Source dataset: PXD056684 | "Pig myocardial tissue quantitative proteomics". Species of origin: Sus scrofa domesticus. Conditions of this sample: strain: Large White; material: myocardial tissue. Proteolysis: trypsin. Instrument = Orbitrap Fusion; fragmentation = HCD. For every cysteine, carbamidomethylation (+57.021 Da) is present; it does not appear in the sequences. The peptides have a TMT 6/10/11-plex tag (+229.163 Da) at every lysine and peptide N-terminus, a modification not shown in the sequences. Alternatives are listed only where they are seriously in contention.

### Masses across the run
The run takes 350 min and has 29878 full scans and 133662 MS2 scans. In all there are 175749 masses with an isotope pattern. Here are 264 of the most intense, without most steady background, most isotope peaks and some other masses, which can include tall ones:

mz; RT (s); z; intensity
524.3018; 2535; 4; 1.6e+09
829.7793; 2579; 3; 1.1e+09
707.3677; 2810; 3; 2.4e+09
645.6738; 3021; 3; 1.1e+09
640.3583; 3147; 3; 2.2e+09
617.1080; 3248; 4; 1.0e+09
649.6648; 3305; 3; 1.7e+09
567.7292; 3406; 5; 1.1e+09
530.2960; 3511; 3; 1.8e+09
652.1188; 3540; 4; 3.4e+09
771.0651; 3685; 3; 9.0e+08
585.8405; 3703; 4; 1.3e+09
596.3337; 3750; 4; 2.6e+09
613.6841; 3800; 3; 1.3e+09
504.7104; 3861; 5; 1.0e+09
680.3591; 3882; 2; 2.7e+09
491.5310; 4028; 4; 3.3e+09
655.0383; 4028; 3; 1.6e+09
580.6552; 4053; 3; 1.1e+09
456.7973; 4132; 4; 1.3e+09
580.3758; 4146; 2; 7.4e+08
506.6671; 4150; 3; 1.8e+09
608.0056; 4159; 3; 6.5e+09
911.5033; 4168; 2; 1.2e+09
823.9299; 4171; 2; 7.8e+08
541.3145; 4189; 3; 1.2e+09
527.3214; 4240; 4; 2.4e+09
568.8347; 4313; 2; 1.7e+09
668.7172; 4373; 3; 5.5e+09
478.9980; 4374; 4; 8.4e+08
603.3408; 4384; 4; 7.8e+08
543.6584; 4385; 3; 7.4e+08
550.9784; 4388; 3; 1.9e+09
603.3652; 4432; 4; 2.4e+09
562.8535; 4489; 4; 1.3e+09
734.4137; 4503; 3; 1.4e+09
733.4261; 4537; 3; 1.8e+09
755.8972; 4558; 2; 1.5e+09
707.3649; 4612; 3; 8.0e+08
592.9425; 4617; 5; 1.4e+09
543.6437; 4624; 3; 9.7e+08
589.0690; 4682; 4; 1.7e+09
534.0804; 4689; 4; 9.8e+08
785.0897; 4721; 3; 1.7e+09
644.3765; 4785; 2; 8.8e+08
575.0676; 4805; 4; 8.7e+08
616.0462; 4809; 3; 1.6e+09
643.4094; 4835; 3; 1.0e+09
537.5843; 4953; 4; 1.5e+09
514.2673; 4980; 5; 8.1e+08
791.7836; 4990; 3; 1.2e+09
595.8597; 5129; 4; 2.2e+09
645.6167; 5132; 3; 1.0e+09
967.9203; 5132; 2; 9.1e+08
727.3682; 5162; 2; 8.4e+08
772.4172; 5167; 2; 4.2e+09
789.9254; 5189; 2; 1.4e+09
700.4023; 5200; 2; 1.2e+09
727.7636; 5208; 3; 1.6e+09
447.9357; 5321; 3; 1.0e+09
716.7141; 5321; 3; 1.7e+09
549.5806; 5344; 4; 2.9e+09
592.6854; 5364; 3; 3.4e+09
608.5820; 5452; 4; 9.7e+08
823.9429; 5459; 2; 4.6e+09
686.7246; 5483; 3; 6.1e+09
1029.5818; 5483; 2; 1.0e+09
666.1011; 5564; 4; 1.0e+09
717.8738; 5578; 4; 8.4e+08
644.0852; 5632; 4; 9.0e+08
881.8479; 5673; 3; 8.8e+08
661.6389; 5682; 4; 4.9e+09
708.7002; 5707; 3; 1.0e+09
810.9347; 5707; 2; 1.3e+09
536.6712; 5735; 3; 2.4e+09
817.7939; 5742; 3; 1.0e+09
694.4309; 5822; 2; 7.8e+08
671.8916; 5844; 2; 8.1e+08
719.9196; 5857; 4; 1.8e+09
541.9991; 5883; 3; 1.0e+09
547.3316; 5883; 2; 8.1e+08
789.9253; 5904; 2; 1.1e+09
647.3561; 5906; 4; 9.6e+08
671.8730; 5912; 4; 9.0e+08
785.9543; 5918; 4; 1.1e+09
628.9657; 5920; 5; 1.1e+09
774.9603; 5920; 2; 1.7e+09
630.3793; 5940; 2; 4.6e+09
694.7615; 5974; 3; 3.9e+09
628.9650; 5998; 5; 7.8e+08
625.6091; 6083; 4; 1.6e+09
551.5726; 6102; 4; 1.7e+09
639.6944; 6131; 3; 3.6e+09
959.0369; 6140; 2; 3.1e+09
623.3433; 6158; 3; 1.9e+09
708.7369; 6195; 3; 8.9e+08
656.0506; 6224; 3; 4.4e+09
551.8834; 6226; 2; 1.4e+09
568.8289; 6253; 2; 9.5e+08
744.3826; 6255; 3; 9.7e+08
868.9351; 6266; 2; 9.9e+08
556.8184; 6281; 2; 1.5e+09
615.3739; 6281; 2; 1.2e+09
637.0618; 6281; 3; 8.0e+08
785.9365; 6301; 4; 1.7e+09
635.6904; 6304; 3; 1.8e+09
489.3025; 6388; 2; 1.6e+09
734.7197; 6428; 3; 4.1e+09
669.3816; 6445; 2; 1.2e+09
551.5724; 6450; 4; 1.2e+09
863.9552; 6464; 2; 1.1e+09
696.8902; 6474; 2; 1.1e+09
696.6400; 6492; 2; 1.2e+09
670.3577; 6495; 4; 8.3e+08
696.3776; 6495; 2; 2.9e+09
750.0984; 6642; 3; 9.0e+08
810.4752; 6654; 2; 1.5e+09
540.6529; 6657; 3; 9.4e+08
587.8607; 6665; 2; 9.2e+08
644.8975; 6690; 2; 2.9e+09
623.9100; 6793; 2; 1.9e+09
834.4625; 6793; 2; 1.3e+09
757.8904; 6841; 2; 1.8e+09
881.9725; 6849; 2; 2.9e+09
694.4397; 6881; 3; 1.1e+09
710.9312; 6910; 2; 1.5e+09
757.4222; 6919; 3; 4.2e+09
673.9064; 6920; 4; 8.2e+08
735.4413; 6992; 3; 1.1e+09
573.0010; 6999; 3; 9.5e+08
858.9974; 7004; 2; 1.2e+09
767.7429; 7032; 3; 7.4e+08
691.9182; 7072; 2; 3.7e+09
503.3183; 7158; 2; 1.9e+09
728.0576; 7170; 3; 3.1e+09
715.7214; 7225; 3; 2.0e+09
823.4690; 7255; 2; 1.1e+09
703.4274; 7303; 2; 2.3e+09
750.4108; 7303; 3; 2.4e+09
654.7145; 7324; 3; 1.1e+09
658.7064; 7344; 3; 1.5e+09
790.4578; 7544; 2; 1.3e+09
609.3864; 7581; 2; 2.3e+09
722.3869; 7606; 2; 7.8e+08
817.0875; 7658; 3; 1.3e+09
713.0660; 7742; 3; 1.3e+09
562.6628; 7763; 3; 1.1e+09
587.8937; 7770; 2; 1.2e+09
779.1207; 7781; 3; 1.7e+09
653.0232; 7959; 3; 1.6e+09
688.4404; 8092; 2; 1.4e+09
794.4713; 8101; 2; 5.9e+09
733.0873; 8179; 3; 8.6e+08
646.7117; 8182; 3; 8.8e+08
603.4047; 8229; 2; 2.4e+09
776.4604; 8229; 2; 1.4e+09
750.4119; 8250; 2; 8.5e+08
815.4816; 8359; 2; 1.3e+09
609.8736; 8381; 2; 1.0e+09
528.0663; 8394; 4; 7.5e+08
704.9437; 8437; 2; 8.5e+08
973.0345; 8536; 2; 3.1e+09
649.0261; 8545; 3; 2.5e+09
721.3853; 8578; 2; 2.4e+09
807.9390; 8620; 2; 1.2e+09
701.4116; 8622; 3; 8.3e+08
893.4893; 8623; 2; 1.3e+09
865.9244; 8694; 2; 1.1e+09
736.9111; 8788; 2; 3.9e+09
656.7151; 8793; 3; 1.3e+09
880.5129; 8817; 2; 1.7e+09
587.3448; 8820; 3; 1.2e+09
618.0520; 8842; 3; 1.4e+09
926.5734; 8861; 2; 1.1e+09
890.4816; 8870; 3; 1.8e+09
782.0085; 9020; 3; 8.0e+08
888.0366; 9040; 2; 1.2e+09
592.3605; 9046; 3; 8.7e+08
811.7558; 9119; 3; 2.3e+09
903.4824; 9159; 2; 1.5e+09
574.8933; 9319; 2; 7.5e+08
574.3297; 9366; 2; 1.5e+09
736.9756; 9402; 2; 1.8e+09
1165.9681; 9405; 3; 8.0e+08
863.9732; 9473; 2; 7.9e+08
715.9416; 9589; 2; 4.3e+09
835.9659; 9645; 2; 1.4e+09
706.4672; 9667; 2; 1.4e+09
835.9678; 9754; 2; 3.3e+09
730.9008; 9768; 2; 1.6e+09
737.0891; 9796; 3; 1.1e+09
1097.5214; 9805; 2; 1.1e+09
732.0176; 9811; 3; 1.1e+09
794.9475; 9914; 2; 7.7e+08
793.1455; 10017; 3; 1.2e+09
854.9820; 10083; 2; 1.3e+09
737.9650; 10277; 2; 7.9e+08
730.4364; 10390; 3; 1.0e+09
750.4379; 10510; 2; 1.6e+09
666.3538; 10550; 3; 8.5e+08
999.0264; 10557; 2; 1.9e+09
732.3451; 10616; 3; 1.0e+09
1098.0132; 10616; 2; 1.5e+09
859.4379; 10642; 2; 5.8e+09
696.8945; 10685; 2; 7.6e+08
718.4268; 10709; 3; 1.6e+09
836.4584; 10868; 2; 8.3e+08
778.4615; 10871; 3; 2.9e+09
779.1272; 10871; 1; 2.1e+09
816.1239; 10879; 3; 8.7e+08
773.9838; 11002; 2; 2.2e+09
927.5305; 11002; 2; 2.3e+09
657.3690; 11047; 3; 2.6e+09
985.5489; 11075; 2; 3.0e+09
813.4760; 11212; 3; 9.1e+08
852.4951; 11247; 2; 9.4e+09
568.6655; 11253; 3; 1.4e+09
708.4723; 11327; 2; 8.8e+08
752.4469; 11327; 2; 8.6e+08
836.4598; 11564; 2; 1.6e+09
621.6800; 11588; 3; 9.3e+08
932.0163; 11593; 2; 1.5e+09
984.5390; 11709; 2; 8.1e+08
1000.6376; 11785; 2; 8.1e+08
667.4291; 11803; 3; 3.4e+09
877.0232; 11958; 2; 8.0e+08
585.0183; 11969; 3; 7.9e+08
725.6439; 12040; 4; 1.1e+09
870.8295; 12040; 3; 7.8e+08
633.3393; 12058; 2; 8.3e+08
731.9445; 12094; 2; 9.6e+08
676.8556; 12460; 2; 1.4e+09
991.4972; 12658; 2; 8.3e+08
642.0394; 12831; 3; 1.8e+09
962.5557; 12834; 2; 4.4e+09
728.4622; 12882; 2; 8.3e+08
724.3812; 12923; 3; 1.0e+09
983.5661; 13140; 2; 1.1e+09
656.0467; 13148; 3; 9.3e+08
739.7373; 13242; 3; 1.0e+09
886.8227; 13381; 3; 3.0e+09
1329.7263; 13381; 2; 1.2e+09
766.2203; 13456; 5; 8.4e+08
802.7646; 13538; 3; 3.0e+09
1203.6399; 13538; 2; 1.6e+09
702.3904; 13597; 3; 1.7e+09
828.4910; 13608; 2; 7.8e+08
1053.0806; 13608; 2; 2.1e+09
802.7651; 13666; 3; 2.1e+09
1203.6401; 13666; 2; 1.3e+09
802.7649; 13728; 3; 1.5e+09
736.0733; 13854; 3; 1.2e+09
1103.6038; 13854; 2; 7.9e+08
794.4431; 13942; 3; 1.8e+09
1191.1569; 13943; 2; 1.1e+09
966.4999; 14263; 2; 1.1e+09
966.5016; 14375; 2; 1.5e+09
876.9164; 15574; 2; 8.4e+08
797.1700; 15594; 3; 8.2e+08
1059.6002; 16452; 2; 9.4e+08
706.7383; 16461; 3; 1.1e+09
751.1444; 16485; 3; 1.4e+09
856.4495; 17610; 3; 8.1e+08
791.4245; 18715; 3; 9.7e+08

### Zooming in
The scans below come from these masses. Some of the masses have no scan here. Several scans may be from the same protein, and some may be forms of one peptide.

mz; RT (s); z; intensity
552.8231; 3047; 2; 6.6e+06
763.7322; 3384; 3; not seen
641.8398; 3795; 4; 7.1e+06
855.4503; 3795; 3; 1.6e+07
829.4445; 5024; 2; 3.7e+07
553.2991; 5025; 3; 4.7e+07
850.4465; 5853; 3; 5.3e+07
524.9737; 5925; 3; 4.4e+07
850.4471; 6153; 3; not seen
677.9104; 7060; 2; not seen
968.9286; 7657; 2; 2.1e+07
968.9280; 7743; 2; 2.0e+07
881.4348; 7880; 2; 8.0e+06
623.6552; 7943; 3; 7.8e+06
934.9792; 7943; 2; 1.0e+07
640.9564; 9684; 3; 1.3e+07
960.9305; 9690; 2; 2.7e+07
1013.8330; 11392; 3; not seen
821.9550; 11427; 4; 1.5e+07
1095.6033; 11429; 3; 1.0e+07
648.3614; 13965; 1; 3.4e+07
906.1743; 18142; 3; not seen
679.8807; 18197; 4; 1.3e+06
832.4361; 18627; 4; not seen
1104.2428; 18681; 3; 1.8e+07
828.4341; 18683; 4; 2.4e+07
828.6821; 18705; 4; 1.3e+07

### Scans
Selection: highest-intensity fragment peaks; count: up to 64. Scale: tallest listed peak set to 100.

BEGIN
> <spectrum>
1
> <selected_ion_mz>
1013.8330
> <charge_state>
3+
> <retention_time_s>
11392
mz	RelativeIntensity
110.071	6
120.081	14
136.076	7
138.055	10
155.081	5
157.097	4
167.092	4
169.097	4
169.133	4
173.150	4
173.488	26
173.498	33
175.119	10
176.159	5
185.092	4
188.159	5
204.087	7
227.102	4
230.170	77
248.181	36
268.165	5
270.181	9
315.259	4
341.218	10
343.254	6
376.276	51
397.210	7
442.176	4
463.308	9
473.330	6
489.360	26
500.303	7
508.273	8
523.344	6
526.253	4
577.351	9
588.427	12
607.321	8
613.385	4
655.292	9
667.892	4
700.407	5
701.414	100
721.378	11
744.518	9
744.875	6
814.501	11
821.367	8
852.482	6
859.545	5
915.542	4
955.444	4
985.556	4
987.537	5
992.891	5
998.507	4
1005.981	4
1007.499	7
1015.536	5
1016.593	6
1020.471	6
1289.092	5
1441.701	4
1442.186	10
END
Candidates:
1. GNSSESIEAIRDYEEEFFQNSK via the M+2 peak, 60%
Source protein: Dynamin-like GTPase OPA1, mitochondrial (A0A480VNH6), if the peptide is right
Fragment ions: 230.17 [intact tag], 376.28 [y1], 120.08 [immonium F], 463.31 [y2], 577.35 [y3], 136.08 [immonium Y], 1007.50 [prec-NH3+++], 744.88 [b12++], 852.48 [y5], 955.44 [b15++]

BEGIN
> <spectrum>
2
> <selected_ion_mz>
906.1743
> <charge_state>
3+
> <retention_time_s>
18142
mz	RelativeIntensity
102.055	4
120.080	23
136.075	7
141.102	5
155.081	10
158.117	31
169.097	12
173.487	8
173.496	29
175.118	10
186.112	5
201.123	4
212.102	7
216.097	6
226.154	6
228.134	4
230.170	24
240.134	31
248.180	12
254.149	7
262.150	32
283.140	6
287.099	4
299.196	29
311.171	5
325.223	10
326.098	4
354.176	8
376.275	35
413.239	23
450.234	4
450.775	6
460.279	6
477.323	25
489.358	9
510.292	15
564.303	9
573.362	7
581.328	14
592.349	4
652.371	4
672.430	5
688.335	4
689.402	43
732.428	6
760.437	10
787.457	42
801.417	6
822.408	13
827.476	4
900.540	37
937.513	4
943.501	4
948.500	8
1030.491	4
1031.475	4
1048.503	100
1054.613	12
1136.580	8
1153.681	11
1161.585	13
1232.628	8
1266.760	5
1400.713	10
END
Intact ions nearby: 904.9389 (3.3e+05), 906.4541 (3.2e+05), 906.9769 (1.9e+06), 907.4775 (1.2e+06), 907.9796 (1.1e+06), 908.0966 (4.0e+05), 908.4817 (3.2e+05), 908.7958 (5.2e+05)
Candidates:
1. MVLVDLPGVINTVTSGMAPDTK, 99%
Source protein: Dynamin-like GTPase OPA1, mitochondrial (A0A480VNH6)
Fragment ions: 689.40 [y4], 787.46 [b5], 900.54 [b6], 376.28 [y1], 477.32 [y2], 230.17 [intact tag], 1054.61 [b8], 1153.68 [b9], 760.44 [y5], 948.50 [y7], 1136.58 [y9], 573.36 [b3], 254.15 [internal-PGV], 460.28 [b2], 1266.76 [b10], 672.43 [b4], 592.35 [y3]

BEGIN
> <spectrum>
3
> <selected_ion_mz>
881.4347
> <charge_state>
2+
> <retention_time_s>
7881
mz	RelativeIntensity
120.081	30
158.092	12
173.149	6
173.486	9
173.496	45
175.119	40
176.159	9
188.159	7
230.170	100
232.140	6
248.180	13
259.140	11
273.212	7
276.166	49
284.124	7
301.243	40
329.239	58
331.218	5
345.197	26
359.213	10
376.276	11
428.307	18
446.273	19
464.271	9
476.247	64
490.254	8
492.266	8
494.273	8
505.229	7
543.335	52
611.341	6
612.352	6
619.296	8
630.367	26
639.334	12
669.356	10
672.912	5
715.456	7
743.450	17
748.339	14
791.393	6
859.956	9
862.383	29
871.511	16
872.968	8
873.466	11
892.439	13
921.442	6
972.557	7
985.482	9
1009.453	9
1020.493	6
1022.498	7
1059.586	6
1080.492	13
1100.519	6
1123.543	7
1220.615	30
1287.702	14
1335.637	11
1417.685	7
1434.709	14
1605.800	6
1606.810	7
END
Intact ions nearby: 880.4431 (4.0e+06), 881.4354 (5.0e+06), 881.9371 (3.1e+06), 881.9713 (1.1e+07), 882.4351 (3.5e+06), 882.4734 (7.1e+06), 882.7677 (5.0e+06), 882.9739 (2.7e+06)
Candidates:
1. DFFTTGSPGETAFR, 99%
Source protein: Dynamin-like GTPase OPA1, mitochondrial (A0A480VNH6)
Fragment ions: 230.17 [intact tag], 175.12 [y1], 120.08 [immonium F], 345.20 [b1], 639.33 [b3], 158.09 [y1-NH3], 464.27 [a2], 985.48 [b7], 492.27 [b2], 494.27 [y4], 1417.69 [y13], 1123.54 [y11], 1022.50 [y10], 611.34 [a3], 921.44 [y9]
Likely co-fragmented peptide: VVDSLQTSLDAETR/2 at m/z 881.97, with 276.17 [y2], 428.31 [b2], 476.25 [y4], 543.34 [b3], 630.37 [b4], 743.45 [b5], 791.39 [y7], 871.51 [b6], 892.44 [y8], 972.56 [b7], 1020.49 [y9], 1059.59 [b8], 1220.62 [y11], 1287.70 [b10], 1335.64 [y12], 1434.71 [y13]

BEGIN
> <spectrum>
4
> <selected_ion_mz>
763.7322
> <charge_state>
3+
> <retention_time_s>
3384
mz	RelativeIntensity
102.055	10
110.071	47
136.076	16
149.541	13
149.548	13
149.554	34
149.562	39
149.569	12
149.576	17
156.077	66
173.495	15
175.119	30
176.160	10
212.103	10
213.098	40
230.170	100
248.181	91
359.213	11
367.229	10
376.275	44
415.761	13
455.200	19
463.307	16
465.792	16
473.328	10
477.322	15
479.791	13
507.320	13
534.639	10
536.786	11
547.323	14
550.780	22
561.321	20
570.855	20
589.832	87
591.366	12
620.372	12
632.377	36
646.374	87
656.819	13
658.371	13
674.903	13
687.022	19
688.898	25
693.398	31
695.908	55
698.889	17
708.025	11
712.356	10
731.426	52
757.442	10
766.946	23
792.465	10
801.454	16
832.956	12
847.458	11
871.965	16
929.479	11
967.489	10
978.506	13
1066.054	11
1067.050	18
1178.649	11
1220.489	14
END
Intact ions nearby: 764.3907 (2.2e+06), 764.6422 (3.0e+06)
Candidates:
1. KEGGQYGLVAACAAGGQGH, 99%
Source protein: Trifunctional enzyme subunit beta, mitochondrial (HADHB, A0A8D1Q0S6)
Fragment ions: 230.17 [intact tag], 589.83 [b7++], 646.37 [b8++], 156.08 [y1], 695.91 [b9++], 731.43 [b10++], 110.07 [immonium H], 213.10 [y2], 766.95 [b11++], 561.32 [b6++], 455.20 [y5], 136.08 [immonium Y], 415.76 [b4++], 479.79 [b5++], 1178.65 [b7], 102.06 [immonium E]

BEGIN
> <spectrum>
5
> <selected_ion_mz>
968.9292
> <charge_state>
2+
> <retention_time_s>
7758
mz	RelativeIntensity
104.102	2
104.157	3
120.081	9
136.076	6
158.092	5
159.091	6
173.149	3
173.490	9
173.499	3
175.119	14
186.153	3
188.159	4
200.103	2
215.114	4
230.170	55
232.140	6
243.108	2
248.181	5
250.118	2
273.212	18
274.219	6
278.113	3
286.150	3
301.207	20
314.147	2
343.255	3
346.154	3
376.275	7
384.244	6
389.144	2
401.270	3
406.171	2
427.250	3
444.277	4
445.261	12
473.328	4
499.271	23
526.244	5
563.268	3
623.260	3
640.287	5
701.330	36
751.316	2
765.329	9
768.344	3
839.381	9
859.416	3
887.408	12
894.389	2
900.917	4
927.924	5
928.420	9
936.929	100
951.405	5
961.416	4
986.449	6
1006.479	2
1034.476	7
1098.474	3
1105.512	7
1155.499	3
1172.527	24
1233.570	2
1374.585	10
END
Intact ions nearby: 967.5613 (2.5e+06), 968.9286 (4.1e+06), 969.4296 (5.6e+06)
Candidates:
1. AM(ox)DSDWFAQNYMGR, 99%
Source protein: Trifunctional enzyme subunit beta, mitochondrial (HADHB, A0A8D1Q0S6)
Fragment ions: 936.93 [prec-CH4SO++], 230.17 [intact tag], 701.33 [b5-CH4SO], 1172.53 [y9], 499.27 [b3-CH4SO], 301.21 [b1], 273.21 [a1], 175.12 [y1], 887.41 [b6-CH4SO], 1374.59 [y11], 120.08 [immonium F], 839.38 [y7], 765.33 [b5], 1105.51 [b8-CH4SO], 1034.48 [b7-CH4SO], 136.08 [immonium Y], 986.45 [y8], 159.09 [immonium W], 384.24 [b2-CH4SO], 232.14 [y2], 951.41 [b6], 640.29 [y5], 158.09 [y1-NH3], 526.24 [y4], 215.11 [y2-NH3], 768.34 [y6], 623.26 [y5-NH3], 563.27 [b3], 346.15 [y3-NH3], 1098.47 [b7], 1155.50 [y9-NH3], 1233.57 [b9-CH4SO], 751.32 [y6-NH3], 389.14 [internal-SDW], 314.15 [internal-AQN], 406.17 [internal-QNY]

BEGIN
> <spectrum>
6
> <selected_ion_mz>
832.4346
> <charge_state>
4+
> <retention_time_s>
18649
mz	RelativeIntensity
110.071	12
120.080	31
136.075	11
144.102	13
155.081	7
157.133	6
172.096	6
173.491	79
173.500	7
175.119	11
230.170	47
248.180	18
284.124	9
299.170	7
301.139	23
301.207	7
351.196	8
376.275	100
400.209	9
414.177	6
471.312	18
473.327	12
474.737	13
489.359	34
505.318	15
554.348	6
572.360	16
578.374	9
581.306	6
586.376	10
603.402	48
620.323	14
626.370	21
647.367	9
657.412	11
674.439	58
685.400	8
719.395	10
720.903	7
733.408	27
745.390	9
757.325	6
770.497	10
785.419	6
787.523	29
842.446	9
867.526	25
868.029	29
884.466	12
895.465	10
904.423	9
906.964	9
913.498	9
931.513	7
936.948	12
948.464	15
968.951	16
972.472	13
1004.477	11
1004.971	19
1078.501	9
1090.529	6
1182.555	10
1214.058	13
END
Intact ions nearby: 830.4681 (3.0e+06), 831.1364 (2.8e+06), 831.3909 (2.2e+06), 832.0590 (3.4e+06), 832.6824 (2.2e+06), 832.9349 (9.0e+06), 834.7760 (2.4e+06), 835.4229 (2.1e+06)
Candidates:
1. AGLTM(ox)NDIDAFEFHEAFSGQILANLK, 99%
Source protein: Trifunctional enzyme subunit beta, mitochondrial (HADHB, A0A8D1Q0S6)
Fragment ions: 376.28 [y1], 674.44 [y4], 603.40 [y3], 230.17 [intact tag], 489.36 [y2], 120.08 [immonium F], 787.52 [y5], 1004.97 [b16++ 13C], 471.31 [b3], 572.36 [b4], 968.95 [b15++], 948.46 [b7], 1214.06 [b20++], 110.07 [immonium H], 884.47 [b7-CH4SO], 657.41 [y4-NH3], 1004.48 [b16++], 719.40 [b5], 586.38 [y3-NH3], 770.50 [y5-NH3], 904.42 [b14++], 301.21 [b1], 299.17 [internal-GQI], 554.35 [b4-H2O], 414.18 [internal-EFH]

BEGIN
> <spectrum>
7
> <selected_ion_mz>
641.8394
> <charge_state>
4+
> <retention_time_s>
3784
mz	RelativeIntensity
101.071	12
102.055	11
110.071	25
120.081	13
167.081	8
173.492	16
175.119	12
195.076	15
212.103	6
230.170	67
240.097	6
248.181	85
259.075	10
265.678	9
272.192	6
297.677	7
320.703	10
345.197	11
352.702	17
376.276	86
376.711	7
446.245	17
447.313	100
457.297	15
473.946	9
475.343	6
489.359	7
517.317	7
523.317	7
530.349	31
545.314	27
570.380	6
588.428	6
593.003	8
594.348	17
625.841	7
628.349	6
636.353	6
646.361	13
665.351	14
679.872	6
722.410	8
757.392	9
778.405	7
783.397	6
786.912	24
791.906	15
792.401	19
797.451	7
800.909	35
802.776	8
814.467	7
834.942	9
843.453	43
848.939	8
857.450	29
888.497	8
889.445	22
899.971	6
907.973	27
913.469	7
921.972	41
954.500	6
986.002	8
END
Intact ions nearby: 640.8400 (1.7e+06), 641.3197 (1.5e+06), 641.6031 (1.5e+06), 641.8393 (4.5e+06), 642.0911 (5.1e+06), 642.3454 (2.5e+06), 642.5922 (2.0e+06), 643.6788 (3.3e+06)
Candidates:
1. DTVTQDNGIRPSSLEQM(ox)AK, 99%
Source protein: Trifunctional enzyme subunit beta, mitochondrial (HADHB, A0A8D1Q0S6)
Fragment ions: 447.31 [y2], 376.28 [y1], 230.17 [intact tag], 921.97 [b15++], 800.91 [b13++], 530.35 [y3-CH4SO], 857.45 [b14++], 545.31 [b3], 889.45 [b6], 792.40 [b13-NH3++], 594.35 [y3], 446.25 [b2], 791.91 [b13-H2O++], 665.35 [b10++], 646.36 [b4], 101.07 [immonium Q], 345.20 [b1], 102.06 [immonium E], 757.39 [b12++], 265.68 [y3-CH4SO++], 848.94 [b14-NH3++], 986.00 [b16++], 722.41 [y4], 517.32 [a3], 625.84 [prec-CH4SO++++], 297.68 [y3++], 628.35 [b4-H2O]

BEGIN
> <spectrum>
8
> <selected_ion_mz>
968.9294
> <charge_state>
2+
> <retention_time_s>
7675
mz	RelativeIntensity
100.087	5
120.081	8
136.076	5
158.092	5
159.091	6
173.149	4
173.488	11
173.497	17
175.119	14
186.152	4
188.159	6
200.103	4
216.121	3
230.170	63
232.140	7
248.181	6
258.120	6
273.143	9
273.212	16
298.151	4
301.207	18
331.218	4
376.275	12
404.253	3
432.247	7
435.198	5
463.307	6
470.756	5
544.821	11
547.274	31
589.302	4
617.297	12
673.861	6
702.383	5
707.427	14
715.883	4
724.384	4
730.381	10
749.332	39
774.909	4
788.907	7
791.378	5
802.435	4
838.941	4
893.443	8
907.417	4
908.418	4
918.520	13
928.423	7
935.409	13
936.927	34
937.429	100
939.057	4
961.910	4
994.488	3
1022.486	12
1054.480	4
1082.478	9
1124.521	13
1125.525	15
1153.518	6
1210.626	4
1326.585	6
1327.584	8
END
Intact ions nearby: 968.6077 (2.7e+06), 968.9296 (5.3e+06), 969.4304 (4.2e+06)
Same precursor as scan 5. A modification may sit on another residue here, which would move the fragments between the two sites. The peaks in common include that scan's b1, y1 and y2.
Candidates:
1. AMDSDWFAQNYM(ox)GR, 99%
Source protein: Trifunctional enzyme subunit beta, mitochondrial (HADHB, A0A8D1Q0S6)
Fragment ions: 230.17 [intact tag], 749.33 [b5], 936.93 [prec-CH4SO++], 547.27 [b3], 301.21 [b1], 273.21 [a1], 1125.53 [a8], 175.12 [y1], 935.41 [b6], 1124.52 [y9-CH4SO], 1082.48 [b7], 120.08 [immonium F], 1327.58 [y11-CH4SO 13C], 432.25 [b2], 232.14 [y2], 1153.52 [b8], 1326.59 [y11-CH4SO], 159.09 [immonium W], 158.09 [y1-NH3], 791.38 [y7-CH4SO], 136.08 [immonium Y], 908.42 [a6 13C], 907.42 [a6], 1054.48 [a7], 404.25 [a2]

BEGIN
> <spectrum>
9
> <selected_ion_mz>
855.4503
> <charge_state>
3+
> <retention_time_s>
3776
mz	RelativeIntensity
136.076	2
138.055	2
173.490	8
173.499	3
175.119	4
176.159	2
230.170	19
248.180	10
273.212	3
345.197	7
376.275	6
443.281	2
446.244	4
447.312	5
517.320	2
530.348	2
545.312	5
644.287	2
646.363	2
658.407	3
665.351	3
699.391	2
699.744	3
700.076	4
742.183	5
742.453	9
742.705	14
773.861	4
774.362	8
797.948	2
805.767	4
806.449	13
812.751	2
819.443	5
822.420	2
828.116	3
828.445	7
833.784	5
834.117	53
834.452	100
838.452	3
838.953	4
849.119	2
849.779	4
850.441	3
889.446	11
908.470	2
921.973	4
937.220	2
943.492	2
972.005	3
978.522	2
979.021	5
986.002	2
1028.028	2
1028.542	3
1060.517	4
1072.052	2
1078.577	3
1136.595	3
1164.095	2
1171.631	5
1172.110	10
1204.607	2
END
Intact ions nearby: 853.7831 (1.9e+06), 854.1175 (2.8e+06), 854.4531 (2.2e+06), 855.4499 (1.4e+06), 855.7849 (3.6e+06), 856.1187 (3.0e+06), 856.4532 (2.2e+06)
Same neutral mass as scan 7, in a different charge state and at about the same time. Shared peaks include that scan's b3, b4, b6, b10++, b15++, b16++, y1 and y2.
Candidates:
1. DTVTQDNGIRPSSLEQM(ox)AK, 90%
Source protein: Trifunctional enzyme subunit beta, mitochondrial (HADHB, A0A8D1Q0S6)
Fragment ions: 834.45 [prec-CH4SO+++ 13C], 834.12 [prec-CH4SO+++], 230.17 [intact tag], 806.45 [y13-CH4SO++], 889.45 [b6], 345.20 [b1], 376.28 [y1], 545.31 [b3], 447.31 [y2], 446.24 [b2], 838.95 [y13++ 13C], 921.97 [b15++], 849.78 [prec-NH3+++], 1060.52 [b8], 665.35 [b10++], 838.45 [y13++], 658.41 [y4-CH4SO], 530.35 [y3-CH4SO], 646.36 [b4], 517.32 [a3], 986.00 [b16++]

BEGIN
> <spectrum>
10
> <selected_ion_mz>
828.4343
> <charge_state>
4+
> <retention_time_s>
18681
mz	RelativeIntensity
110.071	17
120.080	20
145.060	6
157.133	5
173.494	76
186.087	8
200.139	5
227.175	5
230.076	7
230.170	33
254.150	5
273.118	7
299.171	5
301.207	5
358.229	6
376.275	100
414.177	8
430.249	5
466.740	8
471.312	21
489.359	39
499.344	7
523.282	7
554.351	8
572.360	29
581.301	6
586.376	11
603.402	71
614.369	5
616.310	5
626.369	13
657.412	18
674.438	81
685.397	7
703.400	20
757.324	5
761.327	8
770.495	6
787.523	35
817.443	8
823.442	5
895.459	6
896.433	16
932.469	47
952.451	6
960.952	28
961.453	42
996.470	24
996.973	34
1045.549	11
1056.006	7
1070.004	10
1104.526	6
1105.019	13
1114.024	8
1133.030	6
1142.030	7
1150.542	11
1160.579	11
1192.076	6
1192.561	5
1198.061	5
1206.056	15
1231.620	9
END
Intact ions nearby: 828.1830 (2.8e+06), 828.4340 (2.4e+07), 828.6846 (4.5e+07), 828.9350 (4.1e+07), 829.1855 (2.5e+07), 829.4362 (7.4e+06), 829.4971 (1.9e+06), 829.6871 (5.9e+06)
Relative to scan 6, this peptide measures about 16.00 Da lighter. Recurring here: scan 6's b1, b3, b4, y1, y2, y3, y4 and y5. Moved by the same mass, divided by the ion's charge: scan 6's b5 to 703.40, b7 to 932.47, b14++ to 896.43, b15++ to 960.95, b16++ to 996.47.
Candidates:
1. AGLTMNDIDAFEFHEAFSGQILANLK, 99%
Source protein: Trifunctional enzyme subunit beta, mitochondrial (HADHB, A0A8D1Q0S6)
Fragment ions: 376.28 [y1], 674.44 [y4], 603.40 [y3], 932.47 [b7], 961.45 [b15++ 13C], 489.36 [y2], 787.52 [y5], 996.97 [b16++ 13C], 230.17 [intact tag], 572.36 [b4], 960.95 [b15++], 996.47 [b16++], 471.31 [b3], 703.40 [b5], 120.08 [immonium F], 657.41 [y4-NH3], 110.07 [immonium H], 896.43 [b14++], 1206.06 [b20++], 586.38 [y3-NH3], 1160.58 [b9], 1045.55 [b8], 1070.00 [b17++], 1231.62 [b10], 554.35 [b4-H2O], 817.44 [b6], 186.09 [internal-GQ], 414.18 [internal-EFH], 230.08 [internal-ND], 1142.03 [b19++], 273.12 [internal-SGQ], 145.06 [internal-SG], 358.23 [b2], 770.50 [y5-NH3], 1133.03 [b19-H2O++], 227.18 [internal-IL], 299.17 [internal-GQI], 301.21 [b1]

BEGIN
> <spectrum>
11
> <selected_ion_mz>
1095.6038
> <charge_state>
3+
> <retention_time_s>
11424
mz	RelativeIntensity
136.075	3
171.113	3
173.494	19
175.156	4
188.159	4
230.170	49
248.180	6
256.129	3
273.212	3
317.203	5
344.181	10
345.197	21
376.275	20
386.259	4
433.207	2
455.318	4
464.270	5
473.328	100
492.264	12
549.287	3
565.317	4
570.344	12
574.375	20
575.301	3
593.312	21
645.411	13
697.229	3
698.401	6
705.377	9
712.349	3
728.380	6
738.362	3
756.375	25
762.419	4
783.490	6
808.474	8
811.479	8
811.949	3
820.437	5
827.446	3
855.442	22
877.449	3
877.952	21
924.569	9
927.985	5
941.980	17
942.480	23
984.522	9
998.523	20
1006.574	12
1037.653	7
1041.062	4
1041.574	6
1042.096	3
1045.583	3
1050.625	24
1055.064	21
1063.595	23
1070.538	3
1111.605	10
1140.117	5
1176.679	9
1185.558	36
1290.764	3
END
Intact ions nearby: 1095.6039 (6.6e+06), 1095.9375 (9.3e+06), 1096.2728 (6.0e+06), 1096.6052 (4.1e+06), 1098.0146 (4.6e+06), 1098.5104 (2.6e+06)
Candidates:
1. DFTYVSQDPKDQLLLGPTYATPK, 99%
Source protein: Trifunctional enzyme subunit beta, mitochondrial (HADHB, A0A8D1Q0S6)
Fragment ions: 473.33 [y2], 230.17 [intact tag], 1185.56 [b8], 756.38 [b4], 1050.63 [y15++], 1063.60 [y8], 942.48 [b6], 855.44 [b5], 593.31 [b3], 345.20 [b1], 877.95 [b11++], 1055.06 [b14++], 574.38 [y3], 376.28 [y1], 998.52 [b13++], 941.98 [b12++], 645.41 [y4], 1006.57 [y7], 492.26 [b2], 570.34 [internal-DPK], 1111.61 [b15++], 924.57 [internal-PKDQLL], 1176.68 [y9], 808.47 [y5], 698.40 [internal-QDPK], 728.38 [a4], 464.27 [a2], 820.44 [b10++], 1140.12 [b16++], 317.20 [a1], 455.32 [y2-H2O], 565.32 [a3], 136.08 [immonium Y], 1070.54 [b7], 827.45 [a5], 256.13 [internal-GPT], 575.30 [b3-H2O], 1045.58 [y8-H2O], 171.11 [internal-LG], 738.36 [b4-H2O], 433.21 [internal-PTYA]

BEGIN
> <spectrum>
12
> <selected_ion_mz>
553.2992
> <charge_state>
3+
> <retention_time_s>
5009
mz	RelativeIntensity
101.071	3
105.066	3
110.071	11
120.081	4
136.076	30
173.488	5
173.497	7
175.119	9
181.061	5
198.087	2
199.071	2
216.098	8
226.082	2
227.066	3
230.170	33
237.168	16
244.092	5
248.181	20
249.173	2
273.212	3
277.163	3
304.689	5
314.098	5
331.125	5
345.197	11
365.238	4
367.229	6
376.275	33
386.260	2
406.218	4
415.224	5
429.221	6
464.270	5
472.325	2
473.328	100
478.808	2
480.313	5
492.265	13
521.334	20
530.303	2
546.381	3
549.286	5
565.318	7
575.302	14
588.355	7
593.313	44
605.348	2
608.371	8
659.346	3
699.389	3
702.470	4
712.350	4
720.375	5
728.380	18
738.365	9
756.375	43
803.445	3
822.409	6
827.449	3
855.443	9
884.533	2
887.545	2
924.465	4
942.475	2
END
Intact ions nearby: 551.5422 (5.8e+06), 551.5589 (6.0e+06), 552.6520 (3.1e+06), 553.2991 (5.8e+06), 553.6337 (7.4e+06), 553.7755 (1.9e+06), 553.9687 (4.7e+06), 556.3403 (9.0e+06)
Compared with scan 11, this peptide measures about 1626.91 Da lighter. The peaks in common include that scan's b1, b2, b3, b4, b5, b6, y1 and y2. Shifted by that mass, divided by the ion's charge: that scan's y15++ to 237.17 (y2++ here).
Candidates:
1. DFTYVSQDPK, 99%
Source protein: Trifunctional enzyme subunit beta, mitochondrial (HADHB, A0A8D1Q0S6)
Fragment ions: 473.33 [y2], 593.31 [b3], 756.38 [b4], 376.28 [y1], 230.17 [intact tag], 136.08 [immonium Y], 728.38 [a4], 237.17 [y2++], 575.30 [b3-H2O], 492.27 [b2], 345.20 [b1], 738.37 [b4-H2O], 855.44 [b5], 216.10 [internal-SQ], 565.32 [a3], 588.36 [y3], 331.13 [internal-SQD], 464.27 [a2], 244.09 [internal-QD], 120.08 [immonium F], 924.47 [b6-H2O], 101.07 [immonium Q], 827.45 [a5], 803.45 [y5], 699.39 [y4-NH3], 198.09 [internal-SQ-H2O], 942.48 [b6]
Likely co-fragmented peptide: HLQIIYEINQR/3 at m/z 552.65, with 175.12 [y1], 480.31 [b2], 530.30 [y4], 608.37 [b3], 659.35 [y5], 822.41 [y6]

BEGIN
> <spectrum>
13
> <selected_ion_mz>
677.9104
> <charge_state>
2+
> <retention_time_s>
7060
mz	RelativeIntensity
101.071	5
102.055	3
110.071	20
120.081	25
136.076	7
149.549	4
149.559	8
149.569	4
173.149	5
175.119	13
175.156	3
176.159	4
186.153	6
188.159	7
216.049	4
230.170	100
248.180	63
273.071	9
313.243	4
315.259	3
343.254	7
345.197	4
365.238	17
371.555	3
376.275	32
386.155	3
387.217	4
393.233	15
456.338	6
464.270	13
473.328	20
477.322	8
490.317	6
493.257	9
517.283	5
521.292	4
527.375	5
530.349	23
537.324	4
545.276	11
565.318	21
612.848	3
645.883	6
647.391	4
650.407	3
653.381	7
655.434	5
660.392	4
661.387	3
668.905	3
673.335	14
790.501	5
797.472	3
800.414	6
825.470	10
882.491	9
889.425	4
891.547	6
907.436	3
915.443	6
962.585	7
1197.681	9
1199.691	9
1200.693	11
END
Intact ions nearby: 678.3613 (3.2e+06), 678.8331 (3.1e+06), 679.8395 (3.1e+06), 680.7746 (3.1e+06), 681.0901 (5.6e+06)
Candidates:
1. YAGLTFPK, 98%
Source protein: Stress-activated protein kinase JNK (MAPK10, A0A8W4FNK5)
Fragment ions: 230.17 [intact tag], 376.28 [y1], 120.08 [immonium F], 473.33 [y2], 365.24 [a1], 393.23 [b1], 464.27 [b2], 882.49 [b6], 136.08 [immonium Y], 962.59 [y7], 891.55 [y6], 521.29 [b3], 668.91 [prec-H2O++]

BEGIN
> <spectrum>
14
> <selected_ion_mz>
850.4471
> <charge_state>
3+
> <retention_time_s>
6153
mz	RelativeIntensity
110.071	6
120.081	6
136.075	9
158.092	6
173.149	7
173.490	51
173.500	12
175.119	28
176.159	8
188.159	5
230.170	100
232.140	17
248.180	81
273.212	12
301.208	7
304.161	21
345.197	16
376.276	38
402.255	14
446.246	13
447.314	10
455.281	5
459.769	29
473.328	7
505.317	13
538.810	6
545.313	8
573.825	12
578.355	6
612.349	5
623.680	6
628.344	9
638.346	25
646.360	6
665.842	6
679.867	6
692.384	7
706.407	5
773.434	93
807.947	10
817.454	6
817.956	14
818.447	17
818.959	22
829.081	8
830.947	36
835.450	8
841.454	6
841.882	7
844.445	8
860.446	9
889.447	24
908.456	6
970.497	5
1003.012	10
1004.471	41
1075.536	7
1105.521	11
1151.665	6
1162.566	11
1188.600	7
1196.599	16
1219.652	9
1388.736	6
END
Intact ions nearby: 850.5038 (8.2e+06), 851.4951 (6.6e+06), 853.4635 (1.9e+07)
Against scan 7, the neutral mass is about 15.01 Da lighter. The peaks in common include that scan's b1, b2, b3, b4, b6, y1 and y2.
Candidates:
1. DTVTQDN(deam)GIRPSSLEQMAK, 99%
Source protein: Trifunctional enzyme subunit beta, mitochondrial (HADHB, A0A8D1Q0S6)
Fragment ions: 230.17 [intact tag], 773.43 [y12++], 1004.47 [b7], 376.28 [y1], 830.95 [y13++], 889.45 [b6], 345.20 [b1], 446.25 [b2], 447.31 [y2], 1003.01 [y16++], 1219.65 [y9], 628.34 [b4-H2O], 844.45 [prec-H2O+++], 835.45 [y5], 545.31 [b3], 646.36 [b4], 578.36 [y3], 665.84 [b10++], 679.87 [y10-NH3++], 706.41 [y4]

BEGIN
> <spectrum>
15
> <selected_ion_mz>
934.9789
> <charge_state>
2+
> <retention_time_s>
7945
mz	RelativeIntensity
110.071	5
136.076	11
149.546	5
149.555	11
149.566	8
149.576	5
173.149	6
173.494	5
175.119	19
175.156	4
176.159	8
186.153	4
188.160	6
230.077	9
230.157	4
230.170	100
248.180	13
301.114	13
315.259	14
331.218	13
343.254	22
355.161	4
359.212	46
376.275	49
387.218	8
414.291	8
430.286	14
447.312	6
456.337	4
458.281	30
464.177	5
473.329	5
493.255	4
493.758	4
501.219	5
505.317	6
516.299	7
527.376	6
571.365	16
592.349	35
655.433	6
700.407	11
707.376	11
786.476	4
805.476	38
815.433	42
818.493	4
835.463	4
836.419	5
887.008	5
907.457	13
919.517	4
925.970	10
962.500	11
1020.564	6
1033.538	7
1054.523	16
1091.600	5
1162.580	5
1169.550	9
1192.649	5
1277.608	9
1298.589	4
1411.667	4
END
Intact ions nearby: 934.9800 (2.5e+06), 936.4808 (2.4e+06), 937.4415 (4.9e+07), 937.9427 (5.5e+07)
Candidates:
1. EVLEDFAEDSEK, 99%
Source protein: Dynamin-like GTPase OPA1, mitochondrial (A0A480VNH6)
Fragment ions: 230.17 [intact tag], 376.28 [y1], 359.21 [b1], 815.43 [b5], 592.35 [y3], 458.28 [b2], 571.37 [b3], 1054.52 [y7], 430.29 [a2], 907.46 [y6], 331.22 [a1], 962.50 [b6], 707.38 [y4], 700.41 [b4], 925.97 [prec-H2O++], 1169.55 [y8], 1277.61 [b9], 1033.54 [b7], 505.32 [y2], 1162.58 [b8], 836.42 [y5], 1411.67 [y10], 1298.59 [y9]

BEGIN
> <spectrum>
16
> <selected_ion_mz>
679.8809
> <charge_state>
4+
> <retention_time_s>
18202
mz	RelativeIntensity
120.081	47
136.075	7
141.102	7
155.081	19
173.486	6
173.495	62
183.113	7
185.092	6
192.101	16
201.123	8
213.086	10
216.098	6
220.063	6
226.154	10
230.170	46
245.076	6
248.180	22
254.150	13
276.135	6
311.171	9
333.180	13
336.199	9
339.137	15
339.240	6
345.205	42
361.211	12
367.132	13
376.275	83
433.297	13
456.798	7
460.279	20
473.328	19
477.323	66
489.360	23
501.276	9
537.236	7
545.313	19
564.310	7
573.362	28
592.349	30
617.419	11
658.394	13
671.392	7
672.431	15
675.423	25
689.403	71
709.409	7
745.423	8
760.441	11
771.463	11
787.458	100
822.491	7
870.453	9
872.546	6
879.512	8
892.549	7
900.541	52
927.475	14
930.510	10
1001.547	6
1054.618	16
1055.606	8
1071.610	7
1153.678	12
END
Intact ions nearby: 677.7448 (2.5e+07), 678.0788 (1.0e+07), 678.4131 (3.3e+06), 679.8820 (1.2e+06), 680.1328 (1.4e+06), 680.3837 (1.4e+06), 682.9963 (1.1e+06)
The same neutral mass as scan 2, at another charge. Recurring here: scan 2's b6, b8, b9, y1, y2, y3, y4 and y5.
Candidates:
1. MVLVDLPGVINTVTSGMAPDTK, 99%
Source protein: Dynamin-like GTPase OPA1, mitochondrial (A0A480VNH6)
Fragment ions: 787.46 [b5], 376.28 [y1], 689.40 [y4], 477.32 [y2], 900.54 [b6], 230.17 [intact tag], 345.21 [y4++], 592.35 [y3], 573.36 [b3], 460.28 [b2], 155.08 [internal-PG], 1054.62 [b8], 672.43 [b4], 254.15 [internal-PGV], 1153.68 [b9], 361.21 [b1], 760.44 [y5], 213.09 [internal-PD], 336.20 [y4-H2O++], 201.12 [internal-TV], 671.39 [y4-H2O], 183.11 [internal-TV-H2O], 185.09 [internal-PD-CO], 216.10 [internal-NT], 872.55 [a6]

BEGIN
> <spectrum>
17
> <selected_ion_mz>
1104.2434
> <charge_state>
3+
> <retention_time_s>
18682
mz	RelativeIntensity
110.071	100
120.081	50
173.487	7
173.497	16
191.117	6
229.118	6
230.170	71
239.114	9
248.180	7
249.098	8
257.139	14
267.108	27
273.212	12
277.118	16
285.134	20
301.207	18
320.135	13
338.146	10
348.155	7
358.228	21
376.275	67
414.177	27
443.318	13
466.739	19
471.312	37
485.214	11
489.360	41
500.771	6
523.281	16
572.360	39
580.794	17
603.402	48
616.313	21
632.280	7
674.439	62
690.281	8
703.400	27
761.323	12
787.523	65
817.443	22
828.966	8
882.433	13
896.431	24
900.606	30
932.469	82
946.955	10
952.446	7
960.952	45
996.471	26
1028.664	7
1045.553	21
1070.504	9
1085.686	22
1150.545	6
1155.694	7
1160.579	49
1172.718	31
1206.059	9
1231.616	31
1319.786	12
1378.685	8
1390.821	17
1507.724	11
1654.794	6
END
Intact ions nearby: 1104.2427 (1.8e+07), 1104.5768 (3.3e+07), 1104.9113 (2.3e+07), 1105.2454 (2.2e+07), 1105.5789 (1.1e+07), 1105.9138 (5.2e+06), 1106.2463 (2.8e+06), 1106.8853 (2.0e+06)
The same neutral mass as scan 10, in a different charge state and at about the same time. The peaks in common include that scan's b15++, b16++, b20++, y1, y2, y3, y4 and y5.
Candidates:
1. AGLTMNDIDAFEFHEAFSGQILANLK, 99%
Source protein: Trifunctional enzyme subunit beta, mitochondrial (HADHB, A0A8D1Q0S6)
Fragment ions: 110.07 [immonium H], 932.47 [b7], 230.17 [intact tag], 376.28 [y1], 787.52 [y5], 674.44 [y4], 120.08 [immonium F], 1160.58 [b9], 603.40 [y3], 960.95 [b15++], 489.36 [y2], 572.36 [b4], 471.31 [b3], 1172.72 [y9], 1231.62 [b10], 900.61 [y6], 267.11 [internal-HE], 414.18 [internal-EFH], 703.40 [b5], 996.47 [b16++], 896.43 [b14++], 817.44 [b6], 1085.69 [y8], 358.23 [b2], 1045.55 [b8], 285.13 [internal-FH], 301.21 [b1], 1390.82 [y11], 277.12 [internal-FE], 257.14 [internal-FH-CO], 443.32 [a3], 320.14 [internal-HEA-H2O], 1319.79 [y10], 273.21 [a1], 1507.72 [b12], 485.21 [internal-FHEA], 338.15 [internal-HEA], 239.11 [internal-HE-CO], 1206.06 [b20++], 1378.69 [b11], 828.97 [y13++], 249.10 [internal-HE-H2O], 1028.66 [y7], 348.16 [internal-AFE], 952.45 [b15-NH3++], 1155.69 [y9-NH3], 229.12 [internal-DI], 1654.79 [b13]

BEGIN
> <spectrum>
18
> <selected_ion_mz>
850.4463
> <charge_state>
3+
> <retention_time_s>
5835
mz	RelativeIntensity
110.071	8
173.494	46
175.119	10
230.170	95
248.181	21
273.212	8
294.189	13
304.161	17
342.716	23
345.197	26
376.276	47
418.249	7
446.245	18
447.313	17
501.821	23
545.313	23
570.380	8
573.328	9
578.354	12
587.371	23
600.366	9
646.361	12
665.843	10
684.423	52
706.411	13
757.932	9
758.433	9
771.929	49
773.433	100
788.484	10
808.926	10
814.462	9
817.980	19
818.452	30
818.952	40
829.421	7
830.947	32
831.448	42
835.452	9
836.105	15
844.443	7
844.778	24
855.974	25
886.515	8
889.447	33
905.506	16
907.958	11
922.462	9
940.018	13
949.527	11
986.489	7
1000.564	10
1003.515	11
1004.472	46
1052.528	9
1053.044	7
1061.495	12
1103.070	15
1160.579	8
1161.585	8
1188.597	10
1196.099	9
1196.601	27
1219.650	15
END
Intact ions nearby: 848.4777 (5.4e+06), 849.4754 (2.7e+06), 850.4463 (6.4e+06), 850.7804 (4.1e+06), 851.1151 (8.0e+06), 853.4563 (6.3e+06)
The same precursor as scan 14, but 5 min earlier. Recurring here: scan 14's y1, y2, y3, y4, y5, y9, y12++ and y13++.
Candidates:
1. DTVTQDN(deam)GIRPSSLEQMAK, 99%
Source protein: Trifunctional enzyme subunit beta, mitochondrial (HADHB, A0A8D1Q0S6)
Fragment ions: 773.43 [y12++], 230.17 [intact tag], 376.28 [y1], 1004.47 [b7], 831.45 [y13++ 13C], 889.45 [b6], 830.95 [y13++], 345.20 [b1], 844.78 [prec-NH3+++], 545.31 [b3], 446.25 [b2], 447.31 [y2], 1219.65 [y9], 1103.07 [y18++], 706.41 [y4], 1061.50 [b8], 646.36 [b4], 578.35 [y3], 665.84 [b10++], 922.46 [b15++], 835.45 [y5], 418.25 [a2], 844.44 [prec-H2O+++], 986.49 [b16++]

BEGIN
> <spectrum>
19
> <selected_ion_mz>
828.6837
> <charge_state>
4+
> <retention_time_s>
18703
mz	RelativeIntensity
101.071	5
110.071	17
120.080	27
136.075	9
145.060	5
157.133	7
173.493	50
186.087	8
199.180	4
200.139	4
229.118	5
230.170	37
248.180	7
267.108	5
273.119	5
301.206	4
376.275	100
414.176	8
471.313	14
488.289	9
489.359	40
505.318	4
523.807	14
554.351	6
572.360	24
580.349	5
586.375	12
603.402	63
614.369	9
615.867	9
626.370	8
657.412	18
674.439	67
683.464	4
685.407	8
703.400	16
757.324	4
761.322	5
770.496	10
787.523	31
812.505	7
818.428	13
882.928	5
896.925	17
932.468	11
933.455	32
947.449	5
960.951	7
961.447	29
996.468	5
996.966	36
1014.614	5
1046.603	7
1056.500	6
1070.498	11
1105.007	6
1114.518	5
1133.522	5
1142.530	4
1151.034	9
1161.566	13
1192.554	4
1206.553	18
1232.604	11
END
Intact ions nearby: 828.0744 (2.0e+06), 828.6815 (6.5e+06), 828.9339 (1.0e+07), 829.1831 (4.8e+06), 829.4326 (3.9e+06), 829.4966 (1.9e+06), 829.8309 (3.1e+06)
Against scan 17, the neutral mass is about 1.00 Da heavier. Recurring here: that scan's b3, b4, b5, y1, y2, y3, y4 and y5. Shifted by that mass, divided by the ion's charge: that scan's b6 to 818.43, b7 to 933.46, b9 to 1161.57, b10 to 1232.60, b14++ to 896.93.
Candidates:
1. AGLTMN(deam)DIDAFEFHEAFSGQILANLK, 99%
Source protein: Trifunctional enzyme subunit beta, mitochondrial (HADHB, A0A8D1Q0S6)
Fragment ions: 376.28 [y1], 674.44 [y4], 603.40 [y3], 489.36 [y2], 230.17 [intact tag], 996.97 [b16++], 933.46 [b7], 787.52 [y5], 961.45 [b15++], 120.08 [immonium F], 572.36 [b4], 657.41 [y4-NH3], 1206.55 [b20++], 896.93 [b14++], 110.07 [immonium H], 703.40 [b5], 471.31 [b3], 1161.57 [b9], 818.43 [b6], 586.38 [y3-NH3], 1070.50 [b17++], 1232.60 [b10], 770.50 [y5-NH3], 186.09 [internal-GQ], 414.18 [internal-EFH], 554.35 [b4-H2O], 1105.01 [b18-H2O++], 273.12 [internal-SGQ], 1133.52 [b19-H2O++], 267.11 [internal-HE], 145.06 [internal-SG], 101.07 [immonium Q], 229.12 [internal-DI], 1142.53 [b19++], 301.21 [b1]

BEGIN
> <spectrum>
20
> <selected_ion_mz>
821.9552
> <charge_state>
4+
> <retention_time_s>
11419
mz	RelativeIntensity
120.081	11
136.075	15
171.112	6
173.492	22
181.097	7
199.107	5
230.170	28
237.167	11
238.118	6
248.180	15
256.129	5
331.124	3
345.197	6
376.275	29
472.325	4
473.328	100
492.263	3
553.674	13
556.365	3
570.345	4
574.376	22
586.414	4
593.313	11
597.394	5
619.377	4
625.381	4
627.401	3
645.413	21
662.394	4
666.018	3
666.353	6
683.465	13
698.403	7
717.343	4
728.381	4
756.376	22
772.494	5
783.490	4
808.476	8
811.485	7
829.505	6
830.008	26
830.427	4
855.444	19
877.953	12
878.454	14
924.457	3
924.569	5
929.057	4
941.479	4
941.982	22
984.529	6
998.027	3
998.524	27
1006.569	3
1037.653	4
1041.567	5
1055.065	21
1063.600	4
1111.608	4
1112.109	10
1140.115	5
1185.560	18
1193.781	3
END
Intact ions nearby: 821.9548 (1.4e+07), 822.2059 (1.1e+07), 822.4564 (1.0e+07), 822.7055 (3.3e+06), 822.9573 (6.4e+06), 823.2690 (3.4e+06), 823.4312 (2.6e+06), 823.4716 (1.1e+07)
Same neutral mass as scan 11, at another charge and at about the same time. Shared peaks include scan 11's b16++, y1, y2, y3, y4, y5, y7 and y8.
Candidates:
1. DFTYVSQDPKDQLLLGPTYATPK, 99%
Source protein: Trifunctional enzyme subunit beta, mitochondrial (HADHB, A0A8D1Q0S6)
Fragment ions: 473.33 [y2], 376.28 [y1], 230.17 [intact tag], 998.52 [b13++], 574.38 [y3], 756.38 [b4], 941.98 [b12++], 1055.07 [b14++], 645.41 [y4], 855.44 [b5], 1185.56 [b8], 136.08 [immonium Y], 878.45 [b11++ 13C], 877.95 [b11++], 593.31 [b3], 120.08 [immonium F], 237.17 [y2++], 1112.11 [b15++ 13C], 808.48 [y5], 698.40 [internal-QDPK], 811.49 [internal-PKDQL], 181.10 [internal-PT-H2O], 345.20 [b1], 171.11 [internal-LG], 238.12 [internal-GPT-H2O], 199.11 [internal-PT], 1140.12 [b16++], 256.13 [internal-GPT], 924.57 [internal-PKDQLL], 570.35 [internal-DPK], 1111.61 [b15++], 728.38 [a4], 1063.60 [y8], 627.40 [y4-H2O], 331.12 [internal-SQD], 492.26 [b2], 556.37 [y3-H2O], 1006.57 [y7], 924.46 [b6-H2O]

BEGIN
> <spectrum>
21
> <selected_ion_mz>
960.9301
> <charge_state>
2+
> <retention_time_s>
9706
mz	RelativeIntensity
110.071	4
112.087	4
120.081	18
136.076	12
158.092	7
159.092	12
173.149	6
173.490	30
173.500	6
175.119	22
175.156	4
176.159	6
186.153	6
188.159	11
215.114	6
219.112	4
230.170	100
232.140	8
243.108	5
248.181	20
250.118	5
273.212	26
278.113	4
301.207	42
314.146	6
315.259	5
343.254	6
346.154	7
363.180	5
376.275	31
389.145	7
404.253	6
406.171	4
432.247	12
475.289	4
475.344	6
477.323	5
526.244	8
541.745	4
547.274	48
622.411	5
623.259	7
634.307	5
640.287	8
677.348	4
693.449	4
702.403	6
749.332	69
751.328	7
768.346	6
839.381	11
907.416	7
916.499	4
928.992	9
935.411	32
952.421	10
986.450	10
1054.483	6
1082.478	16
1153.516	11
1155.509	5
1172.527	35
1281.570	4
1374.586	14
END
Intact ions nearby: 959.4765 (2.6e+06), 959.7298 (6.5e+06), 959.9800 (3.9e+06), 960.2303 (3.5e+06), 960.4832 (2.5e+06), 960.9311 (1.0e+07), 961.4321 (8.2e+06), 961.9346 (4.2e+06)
Compared with scan 5, this peptide measures about 16.00 Da lighter. Shared peaks include scan 5's y2, y4, y5, y6, y7, y8, y9 and y11. Moved by the same mass: that scan's b3 to 547.27, b5 to 749.33, b6 to 935.41, b7 to 1082.48.
Candidates:
1. AMDSDWFAQNYMGR, 99%
Source protein: Trifunctional enzyme subunit beta, mitochondrial (HADHB, A0A8D1Q0S6)
Fragment ions: 230.17 [intact tag], 749.33 [b5], 547.27 [b3], 301.21 [b1], 1172.53 [y9], 935.41 [b6], 273.21 [a1], 175.12 [y1], 120.08 [immonium F], 1082.48 [b7], 1374.59 [y11], 159.09 [immonium W], 432.25 [b2], 136.08 [immonium Y], 1153.52 [b8], 839.38 [y7], 986.45 [y8], 952.42 [prec-NH3++], 526.24 [y4], 232.14 [y2], 640.29 [y5], 623.26 [y5-NH3], 158.09 [y1-NH3], 907.42 [a6], 389.15 [internal-SDW], 346.15 [y3-NH3], 314.15 [internal-AQN], 404.25 [a2], 1054.48 [a7], 768.35 [y6], 215.11 [y2-NH3], 250.12 [internal-NY-CO], 243.11 [internal-QN], 634.31 [b4], 363.18 [y3], 1155.51 [y9-NH3], 406.17 [internal-QNY], 1281.57 [b9], 278.11 [internal-NY], 112.09 [immonium R-NH3], 219.11 [internal-FA]

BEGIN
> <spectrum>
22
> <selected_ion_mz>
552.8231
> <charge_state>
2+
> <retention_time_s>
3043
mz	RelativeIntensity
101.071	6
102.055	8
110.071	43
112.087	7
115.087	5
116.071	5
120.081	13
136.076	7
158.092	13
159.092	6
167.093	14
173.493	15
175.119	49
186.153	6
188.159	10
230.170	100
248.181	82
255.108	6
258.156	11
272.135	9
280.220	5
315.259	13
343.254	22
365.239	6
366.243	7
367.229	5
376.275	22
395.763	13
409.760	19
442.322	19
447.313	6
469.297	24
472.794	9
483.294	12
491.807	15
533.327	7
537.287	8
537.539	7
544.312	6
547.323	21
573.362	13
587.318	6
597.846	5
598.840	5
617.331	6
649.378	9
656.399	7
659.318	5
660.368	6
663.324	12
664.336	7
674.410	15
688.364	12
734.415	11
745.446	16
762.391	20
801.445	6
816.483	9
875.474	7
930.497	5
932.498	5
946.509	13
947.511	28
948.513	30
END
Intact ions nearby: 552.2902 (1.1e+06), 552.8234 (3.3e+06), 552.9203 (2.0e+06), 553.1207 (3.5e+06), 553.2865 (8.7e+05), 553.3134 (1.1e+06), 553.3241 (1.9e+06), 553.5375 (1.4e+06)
Candidates:
1. LVMTAANR, 99%
Source protein: Trifunctional enzyme subunit beta, mitochondrial (HADHB, A0A8D1Q0S6)
Fragment ions: 230.17 [intact tag], 175.12 [y1], 343.25 [b1], 762.39 [y7], 442.32 [b2], 745.45 [b5], 674.41 [b4], 573.36 [b3], 315.26 [a1], 158.09 [y1-NH3], 663.32 [y6], 816.48 [b6], 272.14 [y2-NH3], 656.40 [b4-H2O], 112.09 [immonium R-NH3], 544.31 [prec-NH3++]

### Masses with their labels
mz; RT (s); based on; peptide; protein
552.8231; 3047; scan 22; LVMTAANR; HADHB
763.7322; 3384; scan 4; KEGGQYGLVAACAAGGQGH; HADHB
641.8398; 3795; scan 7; DTVTQDNGIRPSSLEQM(ox)AK; HADHB
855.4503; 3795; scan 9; DTVTQDNGIRPSSLEQM(ox)AK; HADHB
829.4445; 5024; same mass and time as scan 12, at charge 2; DFTYVSQDPK; HADHB
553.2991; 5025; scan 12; DFTYVSQDPK; HADHB
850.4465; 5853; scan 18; DTVTQDN(deam)GIRPSSLEQMAK; HADHB
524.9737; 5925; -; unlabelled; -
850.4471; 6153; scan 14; DTVTQDN(deam)GIRPSSLEQMAK; HADHB
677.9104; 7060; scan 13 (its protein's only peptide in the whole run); YAGLTFPK; MAPK10 (rests on one peptide)
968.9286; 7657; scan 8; AMDSDWFAQNYM(ox)GR; HADHB
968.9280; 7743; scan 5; AM(ox)DSDWFAQNYMGR; HADHB
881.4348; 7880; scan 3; DFFTTGSPGETAFR; Dynamin-like GTPase OPA1, mitochondrial (A0A480VNH6)
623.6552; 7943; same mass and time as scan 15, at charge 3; EVLEDFAEDSEK; Dynamin-like GTPase OPA1, mitochondrial (A0A480VNH6)
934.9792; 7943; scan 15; EVLEDFAEDSEK; Dynamin-like GTPase OPA1, mitochondrial (A0A480VNH6)
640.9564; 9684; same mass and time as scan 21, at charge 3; AMDSDWFAQNYMGR; HADHB
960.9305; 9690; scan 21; AMDSDWFAQNYMGR; HADHB
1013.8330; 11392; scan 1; GNSSESIEAIRDYEEEFFQNSK via the M+2 peak (uncertain); Dynamin-like GTPase OPA1, mitochondrial (A0A480VNH6), if the peptide is right
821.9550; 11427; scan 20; DFTYVSQDPKDQLLLGPTYATPK; HADHB
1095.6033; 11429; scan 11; DFTYVSQDPKDQLLLGPTYATPK; HADHB
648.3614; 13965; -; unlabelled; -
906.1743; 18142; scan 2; MVLVDLPGVINTVTSGMAPDTK; Dynamin-like GTPase OPA1, mitochondrial (A0A480VNH6)
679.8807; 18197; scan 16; MVLVDLPGVINTVTSGMAPDTK; Dynamin-like GTPase OPA1, mitochondrial (A0A480VNH6)
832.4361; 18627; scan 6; AGLTM(ox)NDIDAFEFHEAFSGQILANLK; HADHB
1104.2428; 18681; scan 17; AGLTMNDIDAFEFHEAFSGQILANLK; HADHB
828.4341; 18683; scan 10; AGLTMNDIDAFEFHEAFSGQILANLK; HADHB
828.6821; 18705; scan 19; AGLTMN(deam)DIDAFEFHEAFSGQILANLK; HADHB

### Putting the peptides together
- Scans 2, 3, 15 and 16: 3 peptides of Dynamin-like GTPase OPA1, mitochondrial (A0A480VNH6). These scans cover residues 40-53, 253-274 and 771-782 of its 819 residues. Scan 1 may belong here too.
- Scans 4, 5, 6, 7, 8, 9, 10, 11, 12, 14, 17, 18, 19, 20, 21 and 22: 7 peptides of Trifunctional enzyme subunit beta, mitochondrial (HADHB, A0A8D1Q0S6). These scans cover residues 257-275, 323-345, 350-389, 421-428 and 431-449 of its 458 residues.